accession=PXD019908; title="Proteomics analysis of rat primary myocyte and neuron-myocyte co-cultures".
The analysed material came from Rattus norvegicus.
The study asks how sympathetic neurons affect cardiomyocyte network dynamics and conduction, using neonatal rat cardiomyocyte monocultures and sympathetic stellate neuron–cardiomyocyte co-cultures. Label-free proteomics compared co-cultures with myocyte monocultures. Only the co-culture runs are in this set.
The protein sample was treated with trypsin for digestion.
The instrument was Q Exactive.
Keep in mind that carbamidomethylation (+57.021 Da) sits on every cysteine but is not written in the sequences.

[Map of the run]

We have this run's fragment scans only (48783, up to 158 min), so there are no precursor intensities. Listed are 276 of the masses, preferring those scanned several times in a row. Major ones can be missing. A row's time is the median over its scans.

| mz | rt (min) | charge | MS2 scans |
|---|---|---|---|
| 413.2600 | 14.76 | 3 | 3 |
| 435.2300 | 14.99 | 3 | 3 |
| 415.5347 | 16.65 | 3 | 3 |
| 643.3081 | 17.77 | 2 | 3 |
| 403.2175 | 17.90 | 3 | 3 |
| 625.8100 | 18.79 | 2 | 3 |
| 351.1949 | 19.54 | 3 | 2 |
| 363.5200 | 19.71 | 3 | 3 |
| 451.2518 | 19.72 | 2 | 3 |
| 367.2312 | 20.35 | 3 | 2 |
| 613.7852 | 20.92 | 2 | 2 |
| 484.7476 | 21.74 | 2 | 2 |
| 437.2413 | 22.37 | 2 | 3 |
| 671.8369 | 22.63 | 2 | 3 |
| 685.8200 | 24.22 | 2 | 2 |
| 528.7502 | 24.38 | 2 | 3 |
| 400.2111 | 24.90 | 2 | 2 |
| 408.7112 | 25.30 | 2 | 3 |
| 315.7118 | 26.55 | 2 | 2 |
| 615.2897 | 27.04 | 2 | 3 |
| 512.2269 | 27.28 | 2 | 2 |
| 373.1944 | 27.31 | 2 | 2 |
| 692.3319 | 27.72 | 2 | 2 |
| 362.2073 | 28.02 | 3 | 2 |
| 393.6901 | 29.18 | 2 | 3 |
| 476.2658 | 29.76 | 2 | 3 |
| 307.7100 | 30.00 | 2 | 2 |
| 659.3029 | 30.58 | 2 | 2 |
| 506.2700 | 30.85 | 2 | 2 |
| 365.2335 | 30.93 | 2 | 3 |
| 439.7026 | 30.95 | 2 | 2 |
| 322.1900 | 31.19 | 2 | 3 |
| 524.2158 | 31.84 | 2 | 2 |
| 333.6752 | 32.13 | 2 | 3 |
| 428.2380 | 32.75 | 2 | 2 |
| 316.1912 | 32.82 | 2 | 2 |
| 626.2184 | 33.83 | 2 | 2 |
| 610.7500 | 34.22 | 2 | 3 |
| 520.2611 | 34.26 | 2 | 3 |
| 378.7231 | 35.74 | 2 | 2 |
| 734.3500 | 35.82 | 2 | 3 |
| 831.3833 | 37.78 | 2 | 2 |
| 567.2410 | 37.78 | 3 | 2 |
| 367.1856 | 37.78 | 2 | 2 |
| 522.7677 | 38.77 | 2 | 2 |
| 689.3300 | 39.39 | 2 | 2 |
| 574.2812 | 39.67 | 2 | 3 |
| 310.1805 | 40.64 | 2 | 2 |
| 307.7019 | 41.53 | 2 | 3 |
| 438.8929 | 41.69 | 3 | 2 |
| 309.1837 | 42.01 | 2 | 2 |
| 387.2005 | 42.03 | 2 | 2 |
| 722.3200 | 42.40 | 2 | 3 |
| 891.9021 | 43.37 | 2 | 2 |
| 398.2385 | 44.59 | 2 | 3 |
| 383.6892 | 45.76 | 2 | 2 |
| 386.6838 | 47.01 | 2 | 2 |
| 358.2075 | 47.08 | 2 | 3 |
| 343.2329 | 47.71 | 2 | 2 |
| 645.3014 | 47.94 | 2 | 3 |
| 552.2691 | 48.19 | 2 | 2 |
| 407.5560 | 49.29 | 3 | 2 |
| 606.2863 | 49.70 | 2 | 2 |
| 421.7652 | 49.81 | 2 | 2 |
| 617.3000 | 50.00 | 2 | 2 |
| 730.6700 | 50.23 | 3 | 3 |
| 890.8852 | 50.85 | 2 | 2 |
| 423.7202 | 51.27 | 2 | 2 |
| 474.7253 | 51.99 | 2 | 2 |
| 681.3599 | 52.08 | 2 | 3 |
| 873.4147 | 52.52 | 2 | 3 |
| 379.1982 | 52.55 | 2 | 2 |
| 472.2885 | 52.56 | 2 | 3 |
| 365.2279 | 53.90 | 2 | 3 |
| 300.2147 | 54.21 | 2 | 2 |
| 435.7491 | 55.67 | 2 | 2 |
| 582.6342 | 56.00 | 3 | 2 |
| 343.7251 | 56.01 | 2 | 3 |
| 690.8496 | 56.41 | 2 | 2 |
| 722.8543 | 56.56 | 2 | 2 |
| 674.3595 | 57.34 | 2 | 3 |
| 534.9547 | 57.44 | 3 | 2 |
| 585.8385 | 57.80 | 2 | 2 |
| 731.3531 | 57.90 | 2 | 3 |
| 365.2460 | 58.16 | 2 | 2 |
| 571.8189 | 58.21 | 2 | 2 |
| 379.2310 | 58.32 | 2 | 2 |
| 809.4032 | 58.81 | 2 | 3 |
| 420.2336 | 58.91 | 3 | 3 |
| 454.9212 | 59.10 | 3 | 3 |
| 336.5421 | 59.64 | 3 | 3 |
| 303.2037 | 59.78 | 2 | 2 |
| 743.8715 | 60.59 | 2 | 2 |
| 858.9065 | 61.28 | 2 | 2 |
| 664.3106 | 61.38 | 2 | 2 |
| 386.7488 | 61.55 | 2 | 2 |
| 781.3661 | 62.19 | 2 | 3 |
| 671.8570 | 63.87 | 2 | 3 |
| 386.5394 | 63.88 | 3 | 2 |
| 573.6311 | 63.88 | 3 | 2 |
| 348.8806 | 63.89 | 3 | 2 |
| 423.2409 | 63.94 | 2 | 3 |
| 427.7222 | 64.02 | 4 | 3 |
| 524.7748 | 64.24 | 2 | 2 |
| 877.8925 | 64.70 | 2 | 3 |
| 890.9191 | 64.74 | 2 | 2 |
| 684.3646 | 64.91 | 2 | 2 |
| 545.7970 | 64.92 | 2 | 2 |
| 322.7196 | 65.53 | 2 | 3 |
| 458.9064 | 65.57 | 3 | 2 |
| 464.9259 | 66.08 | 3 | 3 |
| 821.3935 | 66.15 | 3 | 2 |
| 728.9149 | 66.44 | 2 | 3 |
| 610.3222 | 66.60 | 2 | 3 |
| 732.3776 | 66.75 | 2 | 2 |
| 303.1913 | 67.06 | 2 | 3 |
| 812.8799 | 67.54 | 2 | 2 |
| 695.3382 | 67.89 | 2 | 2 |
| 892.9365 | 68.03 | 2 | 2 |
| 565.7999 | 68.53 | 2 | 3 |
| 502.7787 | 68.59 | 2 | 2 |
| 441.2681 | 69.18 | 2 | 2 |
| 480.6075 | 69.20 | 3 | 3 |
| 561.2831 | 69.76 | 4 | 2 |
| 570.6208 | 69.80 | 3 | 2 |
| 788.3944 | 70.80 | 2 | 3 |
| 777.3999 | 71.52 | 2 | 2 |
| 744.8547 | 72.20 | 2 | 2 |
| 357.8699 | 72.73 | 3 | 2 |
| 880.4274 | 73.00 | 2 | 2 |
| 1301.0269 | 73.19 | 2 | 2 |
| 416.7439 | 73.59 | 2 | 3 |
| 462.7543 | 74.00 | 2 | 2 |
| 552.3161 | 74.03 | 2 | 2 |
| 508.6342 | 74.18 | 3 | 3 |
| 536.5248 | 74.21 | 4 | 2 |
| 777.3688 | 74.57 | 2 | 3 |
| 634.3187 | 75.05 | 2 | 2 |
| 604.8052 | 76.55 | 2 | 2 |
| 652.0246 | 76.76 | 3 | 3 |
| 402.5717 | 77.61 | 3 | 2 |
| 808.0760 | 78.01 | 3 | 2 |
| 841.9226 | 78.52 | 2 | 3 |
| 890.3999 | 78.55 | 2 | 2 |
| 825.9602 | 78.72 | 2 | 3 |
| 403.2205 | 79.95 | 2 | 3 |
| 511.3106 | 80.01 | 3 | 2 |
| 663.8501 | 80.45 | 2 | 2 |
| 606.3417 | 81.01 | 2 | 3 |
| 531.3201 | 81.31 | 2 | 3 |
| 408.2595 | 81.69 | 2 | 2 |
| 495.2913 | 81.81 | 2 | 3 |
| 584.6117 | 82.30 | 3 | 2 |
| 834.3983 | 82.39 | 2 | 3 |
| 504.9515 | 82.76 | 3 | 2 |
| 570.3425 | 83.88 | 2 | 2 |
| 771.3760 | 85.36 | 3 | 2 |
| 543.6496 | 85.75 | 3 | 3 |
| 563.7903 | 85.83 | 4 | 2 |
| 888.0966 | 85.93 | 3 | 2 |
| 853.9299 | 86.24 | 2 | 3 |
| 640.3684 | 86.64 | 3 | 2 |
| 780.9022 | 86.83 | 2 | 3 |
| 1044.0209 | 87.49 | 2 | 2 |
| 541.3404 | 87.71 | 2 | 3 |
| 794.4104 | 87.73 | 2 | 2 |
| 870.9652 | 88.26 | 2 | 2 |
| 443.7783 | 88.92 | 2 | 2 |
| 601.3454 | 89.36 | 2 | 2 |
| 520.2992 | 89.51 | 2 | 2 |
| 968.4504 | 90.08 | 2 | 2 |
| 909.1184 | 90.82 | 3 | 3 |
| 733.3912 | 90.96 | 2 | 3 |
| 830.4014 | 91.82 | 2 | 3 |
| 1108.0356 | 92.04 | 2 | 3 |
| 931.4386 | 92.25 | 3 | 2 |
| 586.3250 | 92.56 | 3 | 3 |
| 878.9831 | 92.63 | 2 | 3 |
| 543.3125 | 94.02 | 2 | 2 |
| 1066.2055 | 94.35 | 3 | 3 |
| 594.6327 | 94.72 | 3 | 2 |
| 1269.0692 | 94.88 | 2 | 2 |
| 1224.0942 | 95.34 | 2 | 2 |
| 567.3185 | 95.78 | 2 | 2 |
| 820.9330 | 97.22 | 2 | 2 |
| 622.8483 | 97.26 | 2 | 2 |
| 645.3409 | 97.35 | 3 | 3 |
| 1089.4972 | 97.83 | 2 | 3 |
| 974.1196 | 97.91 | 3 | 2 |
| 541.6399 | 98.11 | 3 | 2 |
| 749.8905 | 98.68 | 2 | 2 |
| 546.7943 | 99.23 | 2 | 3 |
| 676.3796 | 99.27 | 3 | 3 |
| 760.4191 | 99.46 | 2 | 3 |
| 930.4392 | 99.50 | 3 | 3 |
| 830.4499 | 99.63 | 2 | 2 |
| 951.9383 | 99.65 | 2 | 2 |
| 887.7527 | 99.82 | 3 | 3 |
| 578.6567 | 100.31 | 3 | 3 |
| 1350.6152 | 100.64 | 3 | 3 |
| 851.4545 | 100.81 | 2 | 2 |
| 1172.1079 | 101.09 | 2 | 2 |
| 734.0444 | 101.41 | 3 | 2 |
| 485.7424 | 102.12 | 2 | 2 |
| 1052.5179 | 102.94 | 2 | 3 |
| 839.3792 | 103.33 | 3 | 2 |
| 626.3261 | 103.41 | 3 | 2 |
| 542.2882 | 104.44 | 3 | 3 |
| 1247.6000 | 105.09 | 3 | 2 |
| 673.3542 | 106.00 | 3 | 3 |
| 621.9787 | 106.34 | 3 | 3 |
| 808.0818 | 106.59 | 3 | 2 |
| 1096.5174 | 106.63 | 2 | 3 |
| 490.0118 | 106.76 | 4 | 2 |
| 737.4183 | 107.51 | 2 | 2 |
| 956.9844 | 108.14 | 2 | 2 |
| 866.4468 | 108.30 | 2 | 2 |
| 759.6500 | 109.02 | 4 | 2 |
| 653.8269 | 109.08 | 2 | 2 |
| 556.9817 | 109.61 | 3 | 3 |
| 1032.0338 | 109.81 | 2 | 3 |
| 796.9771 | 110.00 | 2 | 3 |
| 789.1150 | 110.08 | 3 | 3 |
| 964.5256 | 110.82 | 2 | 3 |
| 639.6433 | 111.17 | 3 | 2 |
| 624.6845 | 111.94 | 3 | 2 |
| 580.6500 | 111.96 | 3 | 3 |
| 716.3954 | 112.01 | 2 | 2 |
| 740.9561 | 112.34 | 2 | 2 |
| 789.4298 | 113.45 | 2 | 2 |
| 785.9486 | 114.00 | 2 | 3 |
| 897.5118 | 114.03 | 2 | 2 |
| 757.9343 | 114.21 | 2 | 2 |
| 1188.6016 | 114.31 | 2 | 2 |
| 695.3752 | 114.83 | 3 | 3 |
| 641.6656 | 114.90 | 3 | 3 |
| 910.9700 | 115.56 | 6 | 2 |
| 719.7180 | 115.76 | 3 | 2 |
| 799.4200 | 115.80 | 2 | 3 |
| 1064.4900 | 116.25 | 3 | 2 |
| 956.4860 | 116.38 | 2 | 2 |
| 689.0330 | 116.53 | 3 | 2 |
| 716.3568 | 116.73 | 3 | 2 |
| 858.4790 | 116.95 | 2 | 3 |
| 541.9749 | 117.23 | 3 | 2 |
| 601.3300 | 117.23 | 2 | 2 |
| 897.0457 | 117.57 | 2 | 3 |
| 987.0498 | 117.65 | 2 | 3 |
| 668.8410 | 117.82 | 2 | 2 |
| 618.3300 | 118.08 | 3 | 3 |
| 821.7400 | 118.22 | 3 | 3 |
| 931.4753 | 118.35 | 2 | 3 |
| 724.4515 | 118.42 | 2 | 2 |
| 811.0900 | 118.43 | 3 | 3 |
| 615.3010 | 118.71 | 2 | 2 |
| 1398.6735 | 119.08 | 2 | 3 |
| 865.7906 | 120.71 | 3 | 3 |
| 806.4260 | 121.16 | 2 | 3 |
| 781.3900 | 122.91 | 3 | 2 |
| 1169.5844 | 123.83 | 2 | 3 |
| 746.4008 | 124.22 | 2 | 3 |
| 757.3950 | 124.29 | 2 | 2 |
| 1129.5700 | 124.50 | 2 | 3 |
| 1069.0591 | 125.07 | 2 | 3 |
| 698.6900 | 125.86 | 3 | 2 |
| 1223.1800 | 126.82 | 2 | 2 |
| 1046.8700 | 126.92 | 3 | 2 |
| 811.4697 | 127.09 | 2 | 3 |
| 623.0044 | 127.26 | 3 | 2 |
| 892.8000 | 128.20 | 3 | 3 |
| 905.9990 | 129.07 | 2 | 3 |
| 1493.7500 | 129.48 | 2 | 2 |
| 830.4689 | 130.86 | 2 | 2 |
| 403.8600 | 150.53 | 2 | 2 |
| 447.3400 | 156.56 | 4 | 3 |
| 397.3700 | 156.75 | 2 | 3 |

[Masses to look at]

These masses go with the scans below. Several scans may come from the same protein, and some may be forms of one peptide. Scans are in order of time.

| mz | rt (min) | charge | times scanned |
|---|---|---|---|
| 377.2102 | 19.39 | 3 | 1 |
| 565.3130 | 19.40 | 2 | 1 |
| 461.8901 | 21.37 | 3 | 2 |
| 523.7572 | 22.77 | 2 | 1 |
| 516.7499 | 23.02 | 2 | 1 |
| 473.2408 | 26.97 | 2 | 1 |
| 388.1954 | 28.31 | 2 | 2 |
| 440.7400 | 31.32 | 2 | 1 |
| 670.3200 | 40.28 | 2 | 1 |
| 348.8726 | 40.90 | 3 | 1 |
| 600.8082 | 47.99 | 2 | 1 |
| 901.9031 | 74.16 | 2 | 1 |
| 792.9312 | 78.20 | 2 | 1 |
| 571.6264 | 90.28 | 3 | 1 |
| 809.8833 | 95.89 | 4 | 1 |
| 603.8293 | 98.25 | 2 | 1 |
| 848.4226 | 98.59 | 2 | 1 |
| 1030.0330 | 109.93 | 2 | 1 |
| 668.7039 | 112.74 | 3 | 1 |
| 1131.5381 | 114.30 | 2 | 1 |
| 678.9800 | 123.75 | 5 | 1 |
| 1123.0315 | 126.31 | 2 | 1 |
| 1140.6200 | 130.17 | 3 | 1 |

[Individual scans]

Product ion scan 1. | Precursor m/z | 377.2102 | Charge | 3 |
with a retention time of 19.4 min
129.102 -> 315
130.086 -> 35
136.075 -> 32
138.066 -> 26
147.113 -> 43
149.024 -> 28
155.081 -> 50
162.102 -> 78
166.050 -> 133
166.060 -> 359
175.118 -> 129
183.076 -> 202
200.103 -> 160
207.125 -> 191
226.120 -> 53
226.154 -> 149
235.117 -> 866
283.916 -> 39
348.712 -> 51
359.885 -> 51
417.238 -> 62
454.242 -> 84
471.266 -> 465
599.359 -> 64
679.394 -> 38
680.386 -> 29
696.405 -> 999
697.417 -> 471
Plausible peptides: {"AQPHPKPQAR": 0.99}
Labelled peaks:
  696.41 y6
  235.12 int PH
  471.27 y4
  183.08 b2-NH3
  207.13 int PH-CO
  200.10 b2
  226.15 int PK
  175.12 y1
  454.24 y4-NH3
  599.36 y5
  417.24 y7(2+)
  348.71 y6(2+)
  679.39 y6-NH3

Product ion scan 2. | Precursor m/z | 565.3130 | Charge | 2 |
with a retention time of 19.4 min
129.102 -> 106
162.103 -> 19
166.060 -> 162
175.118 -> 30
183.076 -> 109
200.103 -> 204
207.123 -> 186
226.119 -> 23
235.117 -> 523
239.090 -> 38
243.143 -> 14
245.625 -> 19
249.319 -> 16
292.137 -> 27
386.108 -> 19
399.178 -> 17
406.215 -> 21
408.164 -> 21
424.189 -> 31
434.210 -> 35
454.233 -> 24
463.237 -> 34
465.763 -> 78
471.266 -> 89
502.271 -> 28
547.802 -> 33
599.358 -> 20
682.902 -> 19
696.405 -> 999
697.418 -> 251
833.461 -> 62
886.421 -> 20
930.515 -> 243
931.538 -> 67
Same neutral mass as scan 1, at another charge and at about the same time. Recurring here: that scan's b2, y1, y4, y5 and y6.
Plausible peptides: {"AQPHPKPQAR": 0.99}
Labelled peaks:
  696.41 y6
  235.12 int PH
  930.52 y8
  200.10 b2
  207.12 int PH-CO
  183.08 b2-NH3
  471.27 y4
  465.76 y8(2+)
  833.46 y7
  434.21 b4
  175.12 y1
  454.23 y4-NH3
  226.12 int QP
  406.22 a4
  599.36 y5

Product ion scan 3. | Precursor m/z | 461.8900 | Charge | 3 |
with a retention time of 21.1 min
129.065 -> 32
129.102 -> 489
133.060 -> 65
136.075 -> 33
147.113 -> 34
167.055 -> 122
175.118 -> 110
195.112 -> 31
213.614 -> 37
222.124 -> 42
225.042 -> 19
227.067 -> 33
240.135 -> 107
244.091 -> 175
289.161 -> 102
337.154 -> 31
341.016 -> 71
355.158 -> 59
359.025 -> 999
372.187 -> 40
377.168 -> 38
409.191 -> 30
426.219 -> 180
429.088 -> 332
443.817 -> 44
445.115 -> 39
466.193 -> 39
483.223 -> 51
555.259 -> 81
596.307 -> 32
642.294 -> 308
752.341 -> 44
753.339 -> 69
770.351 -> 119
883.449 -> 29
Plausible peptides: {"EKDQLQSEHNR": 0.99}
Labelled peaks:
  642.29 y5
  426.22 y3
  770.35 y6
  175.12 y1
  240.14 b2-H2O
  289.16 y2
  555.26 y4
  355.16 b3-H2O
  483.22 b4-H2O
  752.34 y6-H2O
  372.19 int KDQ
  377.17 y6-NH3(2+)
  213.61 y3(2+)
  596.31 b5-H2O
  409.19 y3-NH3
  883.45 y7

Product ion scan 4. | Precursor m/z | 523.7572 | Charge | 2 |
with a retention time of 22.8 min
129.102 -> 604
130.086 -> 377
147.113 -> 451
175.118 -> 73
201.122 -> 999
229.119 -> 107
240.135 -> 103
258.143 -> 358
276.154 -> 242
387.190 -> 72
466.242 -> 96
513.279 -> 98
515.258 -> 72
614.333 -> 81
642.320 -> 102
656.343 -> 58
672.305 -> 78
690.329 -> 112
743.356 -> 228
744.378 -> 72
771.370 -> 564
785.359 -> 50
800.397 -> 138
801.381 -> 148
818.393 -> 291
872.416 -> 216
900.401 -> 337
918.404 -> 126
Plausible peptides: {"DIQREEEK": 0.99}
Labelled peaks:
  201.12 a2
  129.10 y1-H2O
  771.37 b6
  147.11 y1
  130.09 y1-NH3
  258.14 y2-H2O
  900.40 b7
  818.39 y6
  276.15 y2
  801.38 y6-NH3
  800.40 y6-H2O
  690.33 y5
  229.12 b2
  642.32 b5
  513.28 b4
  466.24 y7(2+)
  387.19 y3-H2O

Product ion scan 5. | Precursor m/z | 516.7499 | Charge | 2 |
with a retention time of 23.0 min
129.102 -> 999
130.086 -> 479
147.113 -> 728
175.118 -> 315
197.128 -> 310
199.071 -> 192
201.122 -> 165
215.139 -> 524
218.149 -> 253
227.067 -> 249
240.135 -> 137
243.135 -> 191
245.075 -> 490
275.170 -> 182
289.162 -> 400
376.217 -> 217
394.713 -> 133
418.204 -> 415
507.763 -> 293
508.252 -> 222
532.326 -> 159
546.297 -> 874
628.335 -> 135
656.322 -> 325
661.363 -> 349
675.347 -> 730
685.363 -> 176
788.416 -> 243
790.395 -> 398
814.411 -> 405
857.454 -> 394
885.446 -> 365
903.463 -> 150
Plausible peptides: {"EDIEKENR": 0.99}
Labelled peaks:
  546.30 y4
  675.35 y5
  245.08 b2
  418.20 y3
  289.16 y2
  885.45 y7-H2O
  175.12 y1
  227.07 b2-H2O
  788.42 y6
  903.46 y7
  394.71 y6(2+)

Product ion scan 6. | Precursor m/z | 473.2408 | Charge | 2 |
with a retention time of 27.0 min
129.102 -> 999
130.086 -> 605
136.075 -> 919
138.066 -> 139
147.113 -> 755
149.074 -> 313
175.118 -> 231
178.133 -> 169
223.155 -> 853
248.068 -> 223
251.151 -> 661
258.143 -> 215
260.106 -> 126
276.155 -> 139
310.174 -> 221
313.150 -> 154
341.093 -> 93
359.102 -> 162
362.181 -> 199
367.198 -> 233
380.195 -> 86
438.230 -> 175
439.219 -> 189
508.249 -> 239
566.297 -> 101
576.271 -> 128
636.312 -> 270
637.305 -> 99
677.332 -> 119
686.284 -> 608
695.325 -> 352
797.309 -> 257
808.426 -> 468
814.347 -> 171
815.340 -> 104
Plausible peptides: {"HLEQAGYK": 0.99}
Labelled peaks:
  129.10 y1-H2O
  136.08 immonium Y
  223.16 a2
  147.11 y1
  251.15 b2
  130.09 y1-NH3
  808.43 y7
  695.33 y6
  636.31 b6
  508.25 b4
  367.20 y3
  310.17 y2
  362.18 b3-H2O
  438.23 y4
  677.33 y6-H2O
  566.30 y5
  380.20 b3

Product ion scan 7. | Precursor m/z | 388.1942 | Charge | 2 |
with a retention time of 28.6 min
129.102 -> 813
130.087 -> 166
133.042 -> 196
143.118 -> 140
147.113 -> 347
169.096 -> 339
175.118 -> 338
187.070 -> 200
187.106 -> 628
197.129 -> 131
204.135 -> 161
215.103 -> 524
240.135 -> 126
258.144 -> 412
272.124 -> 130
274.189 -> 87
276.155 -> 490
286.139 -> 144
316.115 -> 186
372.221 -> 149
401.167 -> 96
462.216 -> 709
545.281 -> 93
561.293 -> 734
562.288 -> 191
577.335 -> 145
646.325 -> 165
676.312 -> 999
Plausible peptides: {"VDVGEEK": 0.98}
Labelled peaks:
  676.31 y6
  129.10 y1-H2O
  561.29 y5
  462.22 y4
  187.11 a2
  215.10 b2
  276.16 y2
  258.14 y2-H2O
  147.11 y1
  187.07 int GE
  316.12 int GEE
  130.09 y1-NH3
  286.14 int VGE
  272.12 int DVG
  401.17 int DVGE

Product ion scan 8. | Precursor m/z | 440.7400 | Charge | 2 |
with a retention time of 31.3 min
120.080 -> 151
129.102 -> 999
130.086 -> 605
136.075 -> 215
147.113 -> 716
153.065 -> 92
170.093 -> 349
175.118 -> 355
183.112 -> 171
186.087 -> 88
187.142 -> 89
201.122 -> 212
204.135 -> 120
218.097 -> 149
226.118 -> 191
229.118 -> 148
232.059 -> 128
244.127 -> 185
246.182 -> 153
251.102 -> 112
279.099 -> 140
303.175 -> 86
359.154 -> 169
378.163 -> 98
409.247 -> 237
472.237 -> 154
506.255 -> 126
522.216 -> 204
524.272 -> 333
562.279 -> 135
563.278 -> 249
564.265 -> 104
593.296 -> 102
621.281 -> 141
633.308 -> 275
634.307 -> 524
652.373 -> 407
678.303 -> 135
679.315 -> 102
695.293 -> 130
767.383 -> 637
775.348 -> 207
Plausible peptides: {"LDKDYVK": 0.99}
Labelled peaks:
  129.10 y1-H2O
  147.11 y1
  767.38 y6
  130.09 y1-NH3
  652.37 y5
  524.27 y4
  409.25 y3
  136.08 immonium Y
  201.12 a2
  522.22 int DKDY
  359.15 int DKD
  472.24 b4
  246.18 y2
  229.12 b2
  506.26 y4-H2O
  378.16 int DYV

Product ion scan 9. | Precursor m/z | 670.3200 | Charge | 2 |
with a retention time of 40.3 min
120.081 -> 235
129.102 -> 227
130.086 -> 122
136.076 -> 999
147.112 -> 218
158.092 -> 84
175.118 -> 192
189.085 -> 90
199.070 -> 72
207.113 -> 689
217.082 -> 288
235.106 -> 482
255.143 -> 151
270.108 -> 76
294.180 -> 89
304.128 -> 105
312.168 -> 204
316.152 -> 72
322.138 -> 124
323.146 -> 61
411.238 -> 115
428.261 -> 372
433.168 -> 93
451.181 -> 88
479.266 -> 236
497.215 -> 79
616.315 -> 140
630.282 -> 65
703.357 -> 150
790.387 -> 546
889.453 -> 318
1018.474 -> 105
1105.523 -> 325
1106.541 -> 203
Plausible peptides: {"YASEVSSHGGAFK": 0.90}
Labelled peaks:
  136.08 immonium Y
  207.11 a2
  790.39 y8
  235.11 b2
  1105.52 y11
  889.45 y9
  217.08 int SE
  479.27 y5
  120.08 immonium F
  129.10 y1-H2O
  147.11 y1
  703.36 y7
  616.32 y6
  322.14 b3
  130.09 y1-NH3
  304.13 b3-H2O
  433.17 b4-H2O
  189.09 int SE-CO
  294.18 y2
  451.18 b4
  199.07 int SE-H2O
  323.15 int HGGA

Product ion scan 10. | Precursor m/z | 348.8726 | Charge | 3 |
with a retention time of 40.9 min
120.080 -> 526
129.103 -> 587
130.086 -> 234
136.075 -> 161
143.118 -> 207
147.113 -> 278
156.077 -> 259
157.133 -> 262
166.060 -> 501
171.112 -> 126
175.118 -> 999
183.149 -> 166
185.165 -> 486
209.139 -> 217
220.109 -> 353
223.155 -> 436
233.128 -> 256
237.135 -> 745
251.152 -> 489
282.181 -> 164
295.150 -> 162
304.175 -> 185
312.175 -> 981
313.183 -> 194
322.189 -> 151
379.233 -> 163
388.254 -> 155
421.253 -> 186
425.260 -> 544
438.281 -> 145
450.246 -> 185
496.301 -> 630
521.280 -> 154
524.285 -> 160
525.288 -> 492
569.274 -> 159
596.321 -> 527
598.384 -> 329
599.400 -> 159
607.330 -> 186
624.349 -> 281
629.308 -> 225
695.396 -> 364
Plausible peptides: {"VHLAQALHR": 0.99}
Labelled peaks:
  175.12 y1
  312.18 y2
  237.14 b2
  496.30 y4
  425.26 y3
  695.40 y6
  624.35 y5
  209.14 a2
  313.18 int LAQ
  421.25 b4
  607.33 y5-NH3
  304.18 y5-NH3(2+)
  450.25 int HLAQ
  295.15 y2-NH3

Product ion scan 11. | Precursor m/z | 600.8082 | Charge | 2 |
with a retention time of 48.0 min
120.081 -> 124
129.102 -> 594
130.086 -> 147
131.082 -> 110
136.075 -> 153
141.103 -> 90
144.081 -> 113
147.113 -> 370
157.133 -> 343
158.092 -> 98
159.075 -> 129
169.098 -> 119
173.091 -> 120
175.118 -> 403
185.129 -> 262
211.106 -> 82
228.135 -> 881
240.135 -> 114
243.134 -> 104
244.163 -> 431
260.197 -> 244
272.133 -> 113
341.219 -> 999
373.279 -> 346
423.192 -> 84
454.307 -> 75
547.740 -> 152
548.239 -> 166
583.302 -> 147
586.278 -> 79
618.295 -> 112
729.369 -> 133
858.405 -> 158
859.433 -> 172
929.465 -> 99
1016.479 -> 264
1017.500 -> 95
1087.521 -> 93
Plausible peptides: {"LASAEEQDLPK": 0.99}
Labelled peaks:
  129.10 y1-H2O
  244.16 y2
  147.11 y1
  157.13 a2
  1016.48 y9
  185.13 b2
  858.41 y7
  583.30 y5-NH3
  130.09 y1-NH3
  729.37 y6
  929.47 y8
  1087.52 y10

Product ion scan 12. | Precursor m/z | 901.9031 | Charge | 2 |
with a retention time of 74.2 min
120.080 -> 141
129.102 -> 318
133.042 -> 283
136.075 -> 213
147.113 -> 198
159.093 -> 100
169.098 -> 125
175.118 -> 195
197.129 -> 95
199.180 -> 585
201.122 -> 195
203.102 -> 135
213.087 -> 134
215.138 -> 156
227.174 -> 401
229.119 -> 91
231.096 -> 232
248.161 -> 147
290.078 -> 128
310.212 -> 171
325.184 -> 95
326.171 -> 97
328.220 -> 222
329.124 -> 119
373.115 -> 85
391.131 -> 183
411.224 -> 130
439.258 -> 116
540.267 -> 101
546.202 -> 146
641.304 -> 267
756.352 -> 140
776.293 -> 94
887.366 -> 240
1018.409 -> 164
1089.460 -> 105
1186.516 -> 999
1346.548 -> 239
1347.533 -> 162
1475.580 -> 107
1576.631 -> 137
Plausible peptides: {"LLTECPAMMDTEYTK": 0.99}
Labelled peaks:
  1186.52 y10
  199.18 a2
  227.17 b2
  129.10 y1-H2O
  133.04 immonium C(cam)
  641.30 y5
  887.37 y7
  1346.55 y11
  231.10 int TE
  328.22 b3
  136.08 immonium Y
  147.11 y1
  391.13 int TEC
  310.21 b3-H2O
  1018.41 y8
  215.14 int LT
  248.16 y2
  546.20 int PAMMD
  756.35 y6
  1576.63 y13
  203.10 int TE-CO
  213.09 int TE-H2O
  411.22 y3
  290.08 int EC
  169.10 int PA
  439.26 b4-H2O
  1475.58 y12
  1089.46 y9
  540.27 y4
  197.13 int LT-H2O
  373.12 int TEC-H2O

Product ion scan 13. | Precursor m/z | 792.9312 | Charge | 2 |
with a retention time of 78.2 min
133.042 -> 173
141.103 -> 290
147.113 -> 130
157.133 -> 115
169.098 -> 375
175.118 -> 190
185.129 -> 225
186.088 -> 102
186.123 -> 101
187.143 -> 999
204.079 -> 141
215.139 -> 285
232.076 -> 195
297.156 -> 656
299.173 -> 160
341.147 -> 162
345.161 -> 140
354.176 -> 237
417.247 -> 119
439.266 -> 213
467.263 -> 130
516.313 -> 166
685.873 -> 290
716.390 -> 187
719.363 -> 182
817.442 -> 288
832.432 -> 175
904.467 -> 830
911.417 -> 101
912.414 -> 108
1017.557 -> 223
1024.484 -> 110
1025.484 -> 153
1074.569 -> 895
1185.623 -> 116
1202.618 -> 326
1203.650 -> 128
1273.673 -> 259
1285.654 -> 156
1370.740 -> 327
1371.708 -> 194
Plausible peptides: {"TLPAQGLSTAEVLER": 0.99}
Labelled peaks:
  187.14 a2
  1074.57 y10
  904.47 y8
  297.16 int PAQ
  169.10 int PA
  1370.74 y13
  1202.62 y11
  141.10 int PA-CO
  685.87 y13(2+)
  817.44 y7
  215.14 b2
  1273.67 y12
  354.18 int PAQG
  1017.56 y9
  175.12 y1
  716.39 y6
  516.31 y4
  299.17 int QGL
  467.26 int PAQGL
  417.25 y3
  1185.62 y11-NH3
  186.09 int QG

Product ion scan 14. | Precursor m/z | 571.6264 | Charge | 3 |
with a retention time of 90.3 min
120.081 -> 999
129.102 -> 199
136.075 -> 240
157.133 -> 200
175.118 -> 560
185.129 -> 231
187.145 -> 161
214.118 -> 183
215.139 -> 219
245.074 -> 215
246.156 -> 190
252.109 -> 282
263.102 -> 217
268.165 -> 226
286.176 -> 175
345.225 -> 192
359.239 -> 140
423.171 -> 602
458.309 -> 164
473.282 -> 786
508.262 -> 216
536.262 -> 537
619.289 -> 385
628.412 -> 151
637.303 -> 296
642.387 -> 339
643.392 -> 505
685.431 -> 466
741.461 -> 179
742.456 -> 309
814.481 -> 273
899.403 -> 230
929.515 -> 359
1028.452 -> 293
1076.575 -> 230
Plausible peptides: {"HNGNITFDEIVNIAR": 0.99}
Labelled peaks:
  120.08 immonium F
  473.28 y4
  423.17 b4
  175.12 y1
  536.26 b5
  685.43 y6
  619.29 b6-H2O
  929.52 y8
  637.30 b6
  1028.45 b9
  252.11 b2
  814.48 y7
  185.13 int IA
  1076.58 y9
  899.40 b8
  215.14 int IT
  263.10 int FD
  508.26 a5
  245.07 int DE
  157.13 int IA-CO
  246.16 y2
  214.12 int VN
  187.15 int IT-CO
  359.24 y3

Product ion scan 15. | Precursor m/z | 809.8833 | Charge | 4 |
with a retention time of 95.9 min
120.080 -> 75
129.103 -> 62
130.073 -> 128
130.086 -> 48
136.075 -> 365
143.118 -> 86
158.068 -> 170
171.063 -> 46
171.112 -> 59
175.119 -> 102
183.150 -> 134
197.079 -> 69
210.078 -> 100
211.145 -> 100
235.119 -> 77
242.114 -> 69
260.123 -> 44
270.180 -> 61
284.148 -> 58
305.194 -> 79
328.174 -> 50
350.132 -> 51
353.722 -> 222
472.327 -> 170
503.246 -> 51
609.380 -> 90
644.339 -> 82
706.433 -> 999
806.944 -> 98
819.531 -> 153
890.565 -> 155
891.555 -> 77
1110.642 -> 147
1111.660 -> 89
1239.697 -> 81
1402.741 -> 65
Plausible peptides: unknown

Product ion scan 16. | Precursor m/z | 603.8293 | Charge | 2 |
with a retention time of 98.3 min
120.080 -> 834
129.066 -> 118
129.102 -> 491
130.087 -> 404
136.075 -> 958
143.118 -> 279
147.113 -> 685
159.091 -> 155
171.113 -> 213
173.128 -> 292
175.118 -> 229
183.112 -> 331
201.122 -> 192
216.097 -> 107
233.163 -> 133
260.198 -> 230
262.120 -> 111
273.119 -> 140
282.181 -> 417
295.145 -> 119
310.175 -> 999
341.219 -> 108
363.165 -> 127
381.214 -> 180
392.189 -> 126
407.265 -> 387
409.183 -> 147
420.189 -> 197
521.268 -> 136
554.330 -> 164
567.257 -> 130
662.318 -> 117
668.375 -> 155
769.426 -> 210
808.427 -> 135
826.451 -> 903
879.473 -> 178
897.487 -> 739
Plausible peptides: {"[-17.0265]-QVVAGTNFFIK": 0.99}
Labelled peaks:
  310.18 b3
  826.45 y7
  120.08 immonium F
  897.49 y8
  147.11 y1
  129.10 y1-H2O
  282.18 a3
  130.09 y1-NH3
  407.27 y3
  183.11 a2
  143.12 int VA-CO
  260.20 y2
  171.11 int VA
  769.43 y6
  420.19 int GTNF
  381.21 b4
  879.47 y8-H2O
  554.33 y4
  668.38 y5
  273.12 int GTN
  521.27 b6-H2O
  808.43 y7-H2O
  363.17 int TNF
  295.15 int FF
  129.07 int AG
  262.12 int NF
  216.10 int TN

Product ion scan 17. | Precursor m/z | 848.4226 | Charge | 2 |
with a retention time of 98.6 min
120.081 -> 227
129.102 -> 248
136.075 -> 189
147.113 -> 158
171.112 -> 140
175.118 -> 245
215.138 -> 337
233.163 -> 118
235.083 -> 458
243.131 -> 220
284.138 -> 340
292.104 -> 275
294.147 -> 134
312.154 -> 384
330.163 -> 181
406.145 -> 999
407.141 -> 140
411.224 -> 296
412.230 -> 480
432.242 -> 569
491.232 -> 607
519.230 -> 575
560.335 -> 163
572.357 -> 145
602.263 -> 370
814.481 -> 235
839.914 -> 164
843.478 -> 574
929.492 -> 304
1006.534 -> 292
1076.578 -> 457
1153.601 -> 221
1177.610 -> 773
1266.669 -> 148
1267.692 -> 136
Compared with scan 14, this peptide measures about 17.03 Da lighter. Recurring here: scan 14's y1, y7 and y9. Shifted by that mass: that scan's b2 to 235.08, b4 to 406.15, b5 to 519.23.
Plausible peptides: {"HN[-17.0265]GNITFDEIVNIAR": 0.70}
Labelled peaks:
  406.15 b4
  1177.61 y10
  491.23 a5
  519.23 b5
  235.08 b2
  1076.58 y9
  602.26 b6-H2O
  215.14 int IT
  929.49 y8
  292.10 b3
  175.12 y1
  814.48 y7
  120.08 immonium F
  243.13 int EI
  839.91 prec-NH3(2+)
  572.36 y5

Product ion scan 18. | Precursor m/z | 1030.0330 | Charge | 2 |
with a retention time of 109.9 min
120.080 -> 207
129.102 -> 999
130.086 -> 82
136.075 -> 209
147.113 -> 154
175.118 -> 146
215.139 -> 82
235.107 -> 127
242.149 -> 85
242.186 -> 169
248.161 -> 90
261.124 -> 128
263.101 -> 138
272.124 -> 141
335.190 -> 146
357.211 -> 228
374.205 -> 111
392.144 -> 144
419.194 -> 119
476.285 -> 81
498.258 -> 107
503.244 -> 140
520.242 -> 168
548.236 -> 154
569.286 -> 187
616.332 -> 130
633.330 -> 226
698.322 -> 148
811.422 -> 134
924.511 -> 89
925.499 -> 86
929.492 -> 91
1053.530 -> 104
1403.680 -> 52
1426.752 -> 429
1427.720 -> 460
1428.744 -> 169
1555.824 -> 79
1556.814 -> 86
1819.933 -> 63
Plausible peptides: {"LKDFEPYLEILEAYSTK": 0.99}
Labelled peaks:
  129.10 y1-H2O
  1426.75 y12
  357.21 b3
  633.33 b5
  136.08 immonium Y
  120.08 immonium F
  569.29 y5
  242.19 b2
  520.24 int KDFE
  147.11 y1
  698.32 y6
  335.19 y3
  392.14 int DFE
  263.10 int DF
  811.42 y7
  616.33 int PYLEI
  261.12 int PY
  235.11 int AY
  374.21 int PYL
  498.26 y4
  1053.53 y9
  248.16 y2
  924.51 y8
  130.09 y1-NH3

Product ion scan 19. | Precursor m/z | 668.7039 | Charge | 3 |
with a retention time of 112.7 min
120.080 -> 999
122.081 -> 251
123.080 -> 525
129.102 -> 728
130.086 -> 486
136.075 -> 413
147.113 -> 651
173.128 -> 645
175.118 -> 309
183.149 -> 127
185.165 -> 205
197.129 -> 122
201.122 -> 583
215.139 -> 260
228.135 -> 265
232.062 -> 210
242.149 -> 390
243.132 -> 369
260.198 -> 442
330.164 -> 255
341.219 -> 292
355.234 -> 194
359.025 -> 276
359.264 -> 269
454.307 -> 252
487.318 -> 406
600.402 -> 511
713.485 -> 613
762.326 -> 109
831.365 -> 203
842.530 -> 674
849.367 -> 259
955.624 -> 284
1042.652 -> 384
Plausible peptides: {"ANKEFGDSLSLEILQVIK": 0.99}
Labelled peaks:
  120.08 immonium F
  129.10 y1-H2O
  842.53 y7
  147.11 y1
  173.13 int SL-CO
  713.49 y6
  201.12 int SL
  600.40 y5
  130.09 y1-NH3
  260.20 y2
  487.32 y4
  242.15 int LQ
  1042.65 y9
  243.13 int LE
  341.22 int LQV
  955.62 y8
  359.26 y3
  228.14 int QV
  215.14 int LE-CO
  849.37 b8
  330.16 int SLE
  831.37 b8-H2O
  355.23 int ILQ

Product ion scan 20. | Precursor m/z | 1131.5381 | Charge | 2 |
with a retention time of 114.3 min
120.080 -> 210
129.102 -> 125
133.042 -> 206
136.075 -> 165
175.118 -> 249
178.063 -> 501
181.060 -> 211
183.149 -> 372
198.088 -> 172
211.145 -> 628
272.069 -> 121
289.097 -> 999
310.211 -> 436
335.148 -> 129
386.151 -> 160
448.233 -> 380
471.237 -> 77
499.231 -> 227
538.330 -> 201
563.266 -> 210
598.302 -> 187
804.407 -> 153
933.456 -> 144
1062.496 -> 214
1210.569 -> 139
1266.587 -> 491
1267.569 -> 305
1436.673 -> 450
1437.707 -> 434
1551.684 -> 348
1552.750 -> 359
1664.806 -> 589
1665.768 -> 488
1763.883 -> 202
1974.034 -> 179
Plausible peptides: {"CQPLVLDGLGFEELQDLCR": 0.90}
Labelled peaks:
  289.10 b2
  211.15 int PL
  1664.81 y14
  1266.59 y10
  1436.67 y12
  310.21 int PLV
  448.23 y3
  183.15 int PL-CO
  1551.68 y13
  175.12 y1
  499.23 b4
  1062.50 y8
  120.08 immonium F
  563.27 y4
  133.04 a1
  1763.88 y15
  538.33 int PLVLD
  598.30 b5
  1974.03 y17
  386.15 b3
  804.41 y6
  933.46 y7
  335.15 y2
  272.07 b2-NH3
  471.24 a4

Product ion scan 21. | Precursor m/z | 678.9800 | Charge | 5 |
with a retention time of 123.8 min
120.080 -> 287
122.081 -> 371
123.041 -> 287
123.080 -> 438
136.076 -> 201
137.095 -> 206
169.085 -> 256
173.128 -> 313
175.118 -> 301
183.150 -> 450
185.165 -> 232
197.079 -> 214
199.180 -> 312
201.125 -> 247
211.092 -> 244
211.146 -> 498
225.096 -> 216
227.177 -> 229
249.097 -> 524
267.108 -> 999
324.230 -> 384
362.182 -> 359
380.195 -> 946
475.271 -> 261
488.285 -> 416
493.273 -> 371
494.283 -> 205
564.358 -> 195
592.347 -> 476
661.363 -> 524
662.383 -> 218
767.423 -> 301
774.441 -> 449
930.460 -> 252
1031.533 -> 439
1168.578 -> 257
Plausible peptides: {"EHLLVSIPLLISHLGAESIVVHTYAAHALER isolated at M+2": 0.90}
Labelled peaks:
  267.11 b2
  380.20 b3
  249.10 b2-H2O
  661.36 b6-H2O
  211.15 int IP
  592.35 b5
  183.15 int IP-CO
  774.44 b7-H2O
  1031.53 y9
  488.29 y4
  324.23 int IPL
  493.27 b4
  362.18 b3-H2O
  173.13 int SI-CO
  199.18 int LL-CO
  175.12 y1
  767.42 y7
  475.27 b4-H2O
  1168.58 y10
  201.13 int SI
  227.18 int LL
  136.08 immonium Y

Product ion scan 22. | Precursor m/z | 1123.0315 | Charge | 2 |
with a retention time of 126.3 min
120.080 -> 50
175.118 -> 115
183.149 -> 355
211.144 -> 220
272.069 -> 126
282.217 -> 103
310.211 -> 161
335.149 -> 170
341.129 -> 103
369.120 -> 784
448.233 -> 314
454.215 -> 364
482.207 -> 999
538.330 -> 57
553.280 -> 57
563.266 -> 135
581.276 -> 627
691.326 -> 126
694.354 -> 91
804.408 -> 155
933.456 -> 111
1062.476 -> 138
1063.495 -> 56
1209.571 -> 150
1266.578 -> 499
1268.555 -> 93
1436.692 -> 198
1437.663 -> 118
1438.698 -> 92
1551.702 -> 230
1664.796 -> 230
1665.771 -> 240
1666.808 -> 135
Relative to scan 20, this peptide measures about 17.01 Da lighter. The peaks in common include scan 20's y4, y6, y7, y8, y10, y12, y13 and y14. Shifted by that mass: scan 20's b4 to 482.21, b5 to 581.28.
Plausible peptides: {"CQ[-17.0265]PLVLDGLGFEELQDLCR": 0.75}
Labelled peaks:
  482.21 b4
  369.12 b3
  581.28 b5
  1266.58 y10
  454.22 a4
  183.15 int PL-CO
  448.23 y3
  1665.77 b15-NH3
  1551.70 y13
  1664.80 y14
  211.14 int PL
  1436.69 y12
  335.15 y2
  310.21 int PLV
  804.41 y6
  1209.57 y9
  1062.48 y8
  563.27 y4
  691.33 y5
  272.07 b2
  175.12 y1
  933.46 y7
  341.13 a3
  694.35 b6
  553.28 a5
  120.08 immonium F

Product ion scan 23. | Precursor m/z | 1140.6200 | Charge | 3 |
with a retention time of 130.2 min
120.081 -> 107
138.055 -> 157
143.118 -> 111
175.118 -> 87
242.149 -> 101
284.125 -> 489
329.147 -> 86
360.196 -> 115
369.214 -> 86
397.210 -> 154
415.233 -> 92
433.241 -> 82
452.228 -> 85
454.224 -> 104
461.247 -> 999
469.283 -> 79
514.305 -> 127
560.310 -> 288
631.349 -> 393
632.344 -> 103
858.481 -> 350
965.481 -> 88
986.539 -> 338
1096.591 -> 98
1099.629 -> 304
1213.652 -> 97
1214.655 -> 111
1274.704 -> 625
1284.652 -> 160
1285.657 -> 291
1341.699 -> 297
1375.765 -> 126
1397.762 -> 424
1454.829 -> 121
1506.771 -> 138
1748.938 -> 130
Plausible peptides: {"YLDLSHNNLTLLPADIGLLQNLQNLAVTANR isolated at M+2": 0.85}
Labelled peaks:
  461.25 y4
  284.13 int PAD
  1397.76 b12
  631.35 y6
  858.48 y8
  986.54 y9
  1099.63 y10
  1341.70 y12
  1285.66 b11+i
  560.31 y5
  1284.65 b11
  1454.83 y13
  360.20 y3
  1214.66 y11+i
  454.22 int PADIG
  242.15 int LQ
  1213.65 y11
  175.12 y1

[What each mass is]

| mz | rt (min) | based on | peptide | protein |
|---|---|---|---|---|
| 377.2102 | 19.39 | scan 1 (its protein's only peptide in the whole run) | AQPHPKPQAR | Zfp512 (rests on one peptide) |
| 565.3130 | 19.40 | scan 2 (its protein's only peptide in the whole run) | AQPHPKPQAR | Zfp512 (rests on one peptide) |
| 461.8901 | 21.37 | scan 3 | EKDQLQSEHNR | Txlnb |
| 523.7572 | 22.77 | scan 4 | DIQREEEK | Chmp3 |
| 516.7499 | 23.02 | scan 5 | EDIEKENR | Tnni3 |
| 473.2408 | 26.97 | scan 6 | HLEQAGYK | Pmm2 |
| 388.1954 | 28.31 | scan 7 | VDVGEEK | Cstb |
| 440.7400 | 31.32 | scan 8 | LDKDYVK | Sgpl1 |
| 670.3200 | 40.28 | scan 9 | YASEVSSHGGAFK | Srp68 |
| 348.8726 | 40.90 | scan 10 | VHLAQALHR | Cse1l |
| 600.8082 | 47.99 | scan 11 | LASAEEQDLPK | Pgm3 |
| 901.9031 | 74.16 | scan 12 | LLTECPAMMDTEYTK | Cse1l |
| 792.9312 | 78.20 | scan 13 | TLPAQGLSTAEVLER | Sgpl1 |
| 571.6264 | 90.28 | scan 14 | HNGNITFDEIVNIAR | Rpl12 |
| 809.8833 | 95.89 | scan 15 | unassigned | - |
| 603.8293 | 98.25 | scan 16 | [-17.0265]-QVVAGTNFFIK | Cstb |
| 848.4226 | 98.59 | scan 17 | HN[-17.0265]GNITFDEIVNIAR (uncertain) | Rpl12, if the peptide is right |
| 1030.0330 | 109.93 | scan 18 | LKDFEPYLEILEAYSTK | Sgpl1 |
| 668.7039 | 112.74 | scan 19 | ANKEFGDSLSLEILQVIK | Srp68 |
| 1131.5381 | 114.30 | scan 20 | CQPLVLDGLGFEELQDLCR | Tnni3 |
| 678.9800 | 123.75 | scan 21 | EHLLVSIPLLISHLGAESIVVHTYAAHALER isolated at M+2 | Cse1l |
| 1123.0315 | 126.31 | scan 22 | CQ[-17.0265]PLVLDGLGFEELQDLCR (uncertain) | Tnni3, if the peptide is right |
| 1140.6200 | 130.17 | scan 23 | YLDLSHNNLTLLPADIGLLQNLQNLAVTANR isolated at M+2 | Lrrc8a |

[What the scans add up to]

- Scans 5 and 20: 2 peptides of Troponin I, cardiac muscle (Tnni3, P23693). These scans cover residues 81-99 and 180-187 of its 211 residues. Scan 22 may belong here too.
- Scans 7 and 16: 2 peptides of Cystatin-B (Cstb, P01041). These scans cover residues 46-63 of its 98 residues.
- Scans 8, 13 and 18: 3 peptides of Sphingosine-1-phosphate lyase 1 (Sgpl1, Q8CHN6). These scans cover residues 9-25 and 108-129 of its 568 residues.
- Scans 9 and 19: 2 peptides of Signal recognition particle subunit SRP68 (Srp68, A0A8I6G2B2). These scans cover residues 117-134 and 559-571 of its 693 residues.
- Scans 10, 12 and 21: 3 peptides of Exportin-2 (Cse1l, A0ABK0L107). These scans cover residues 498-528, 849-863 and 926-934 of its 978 residues.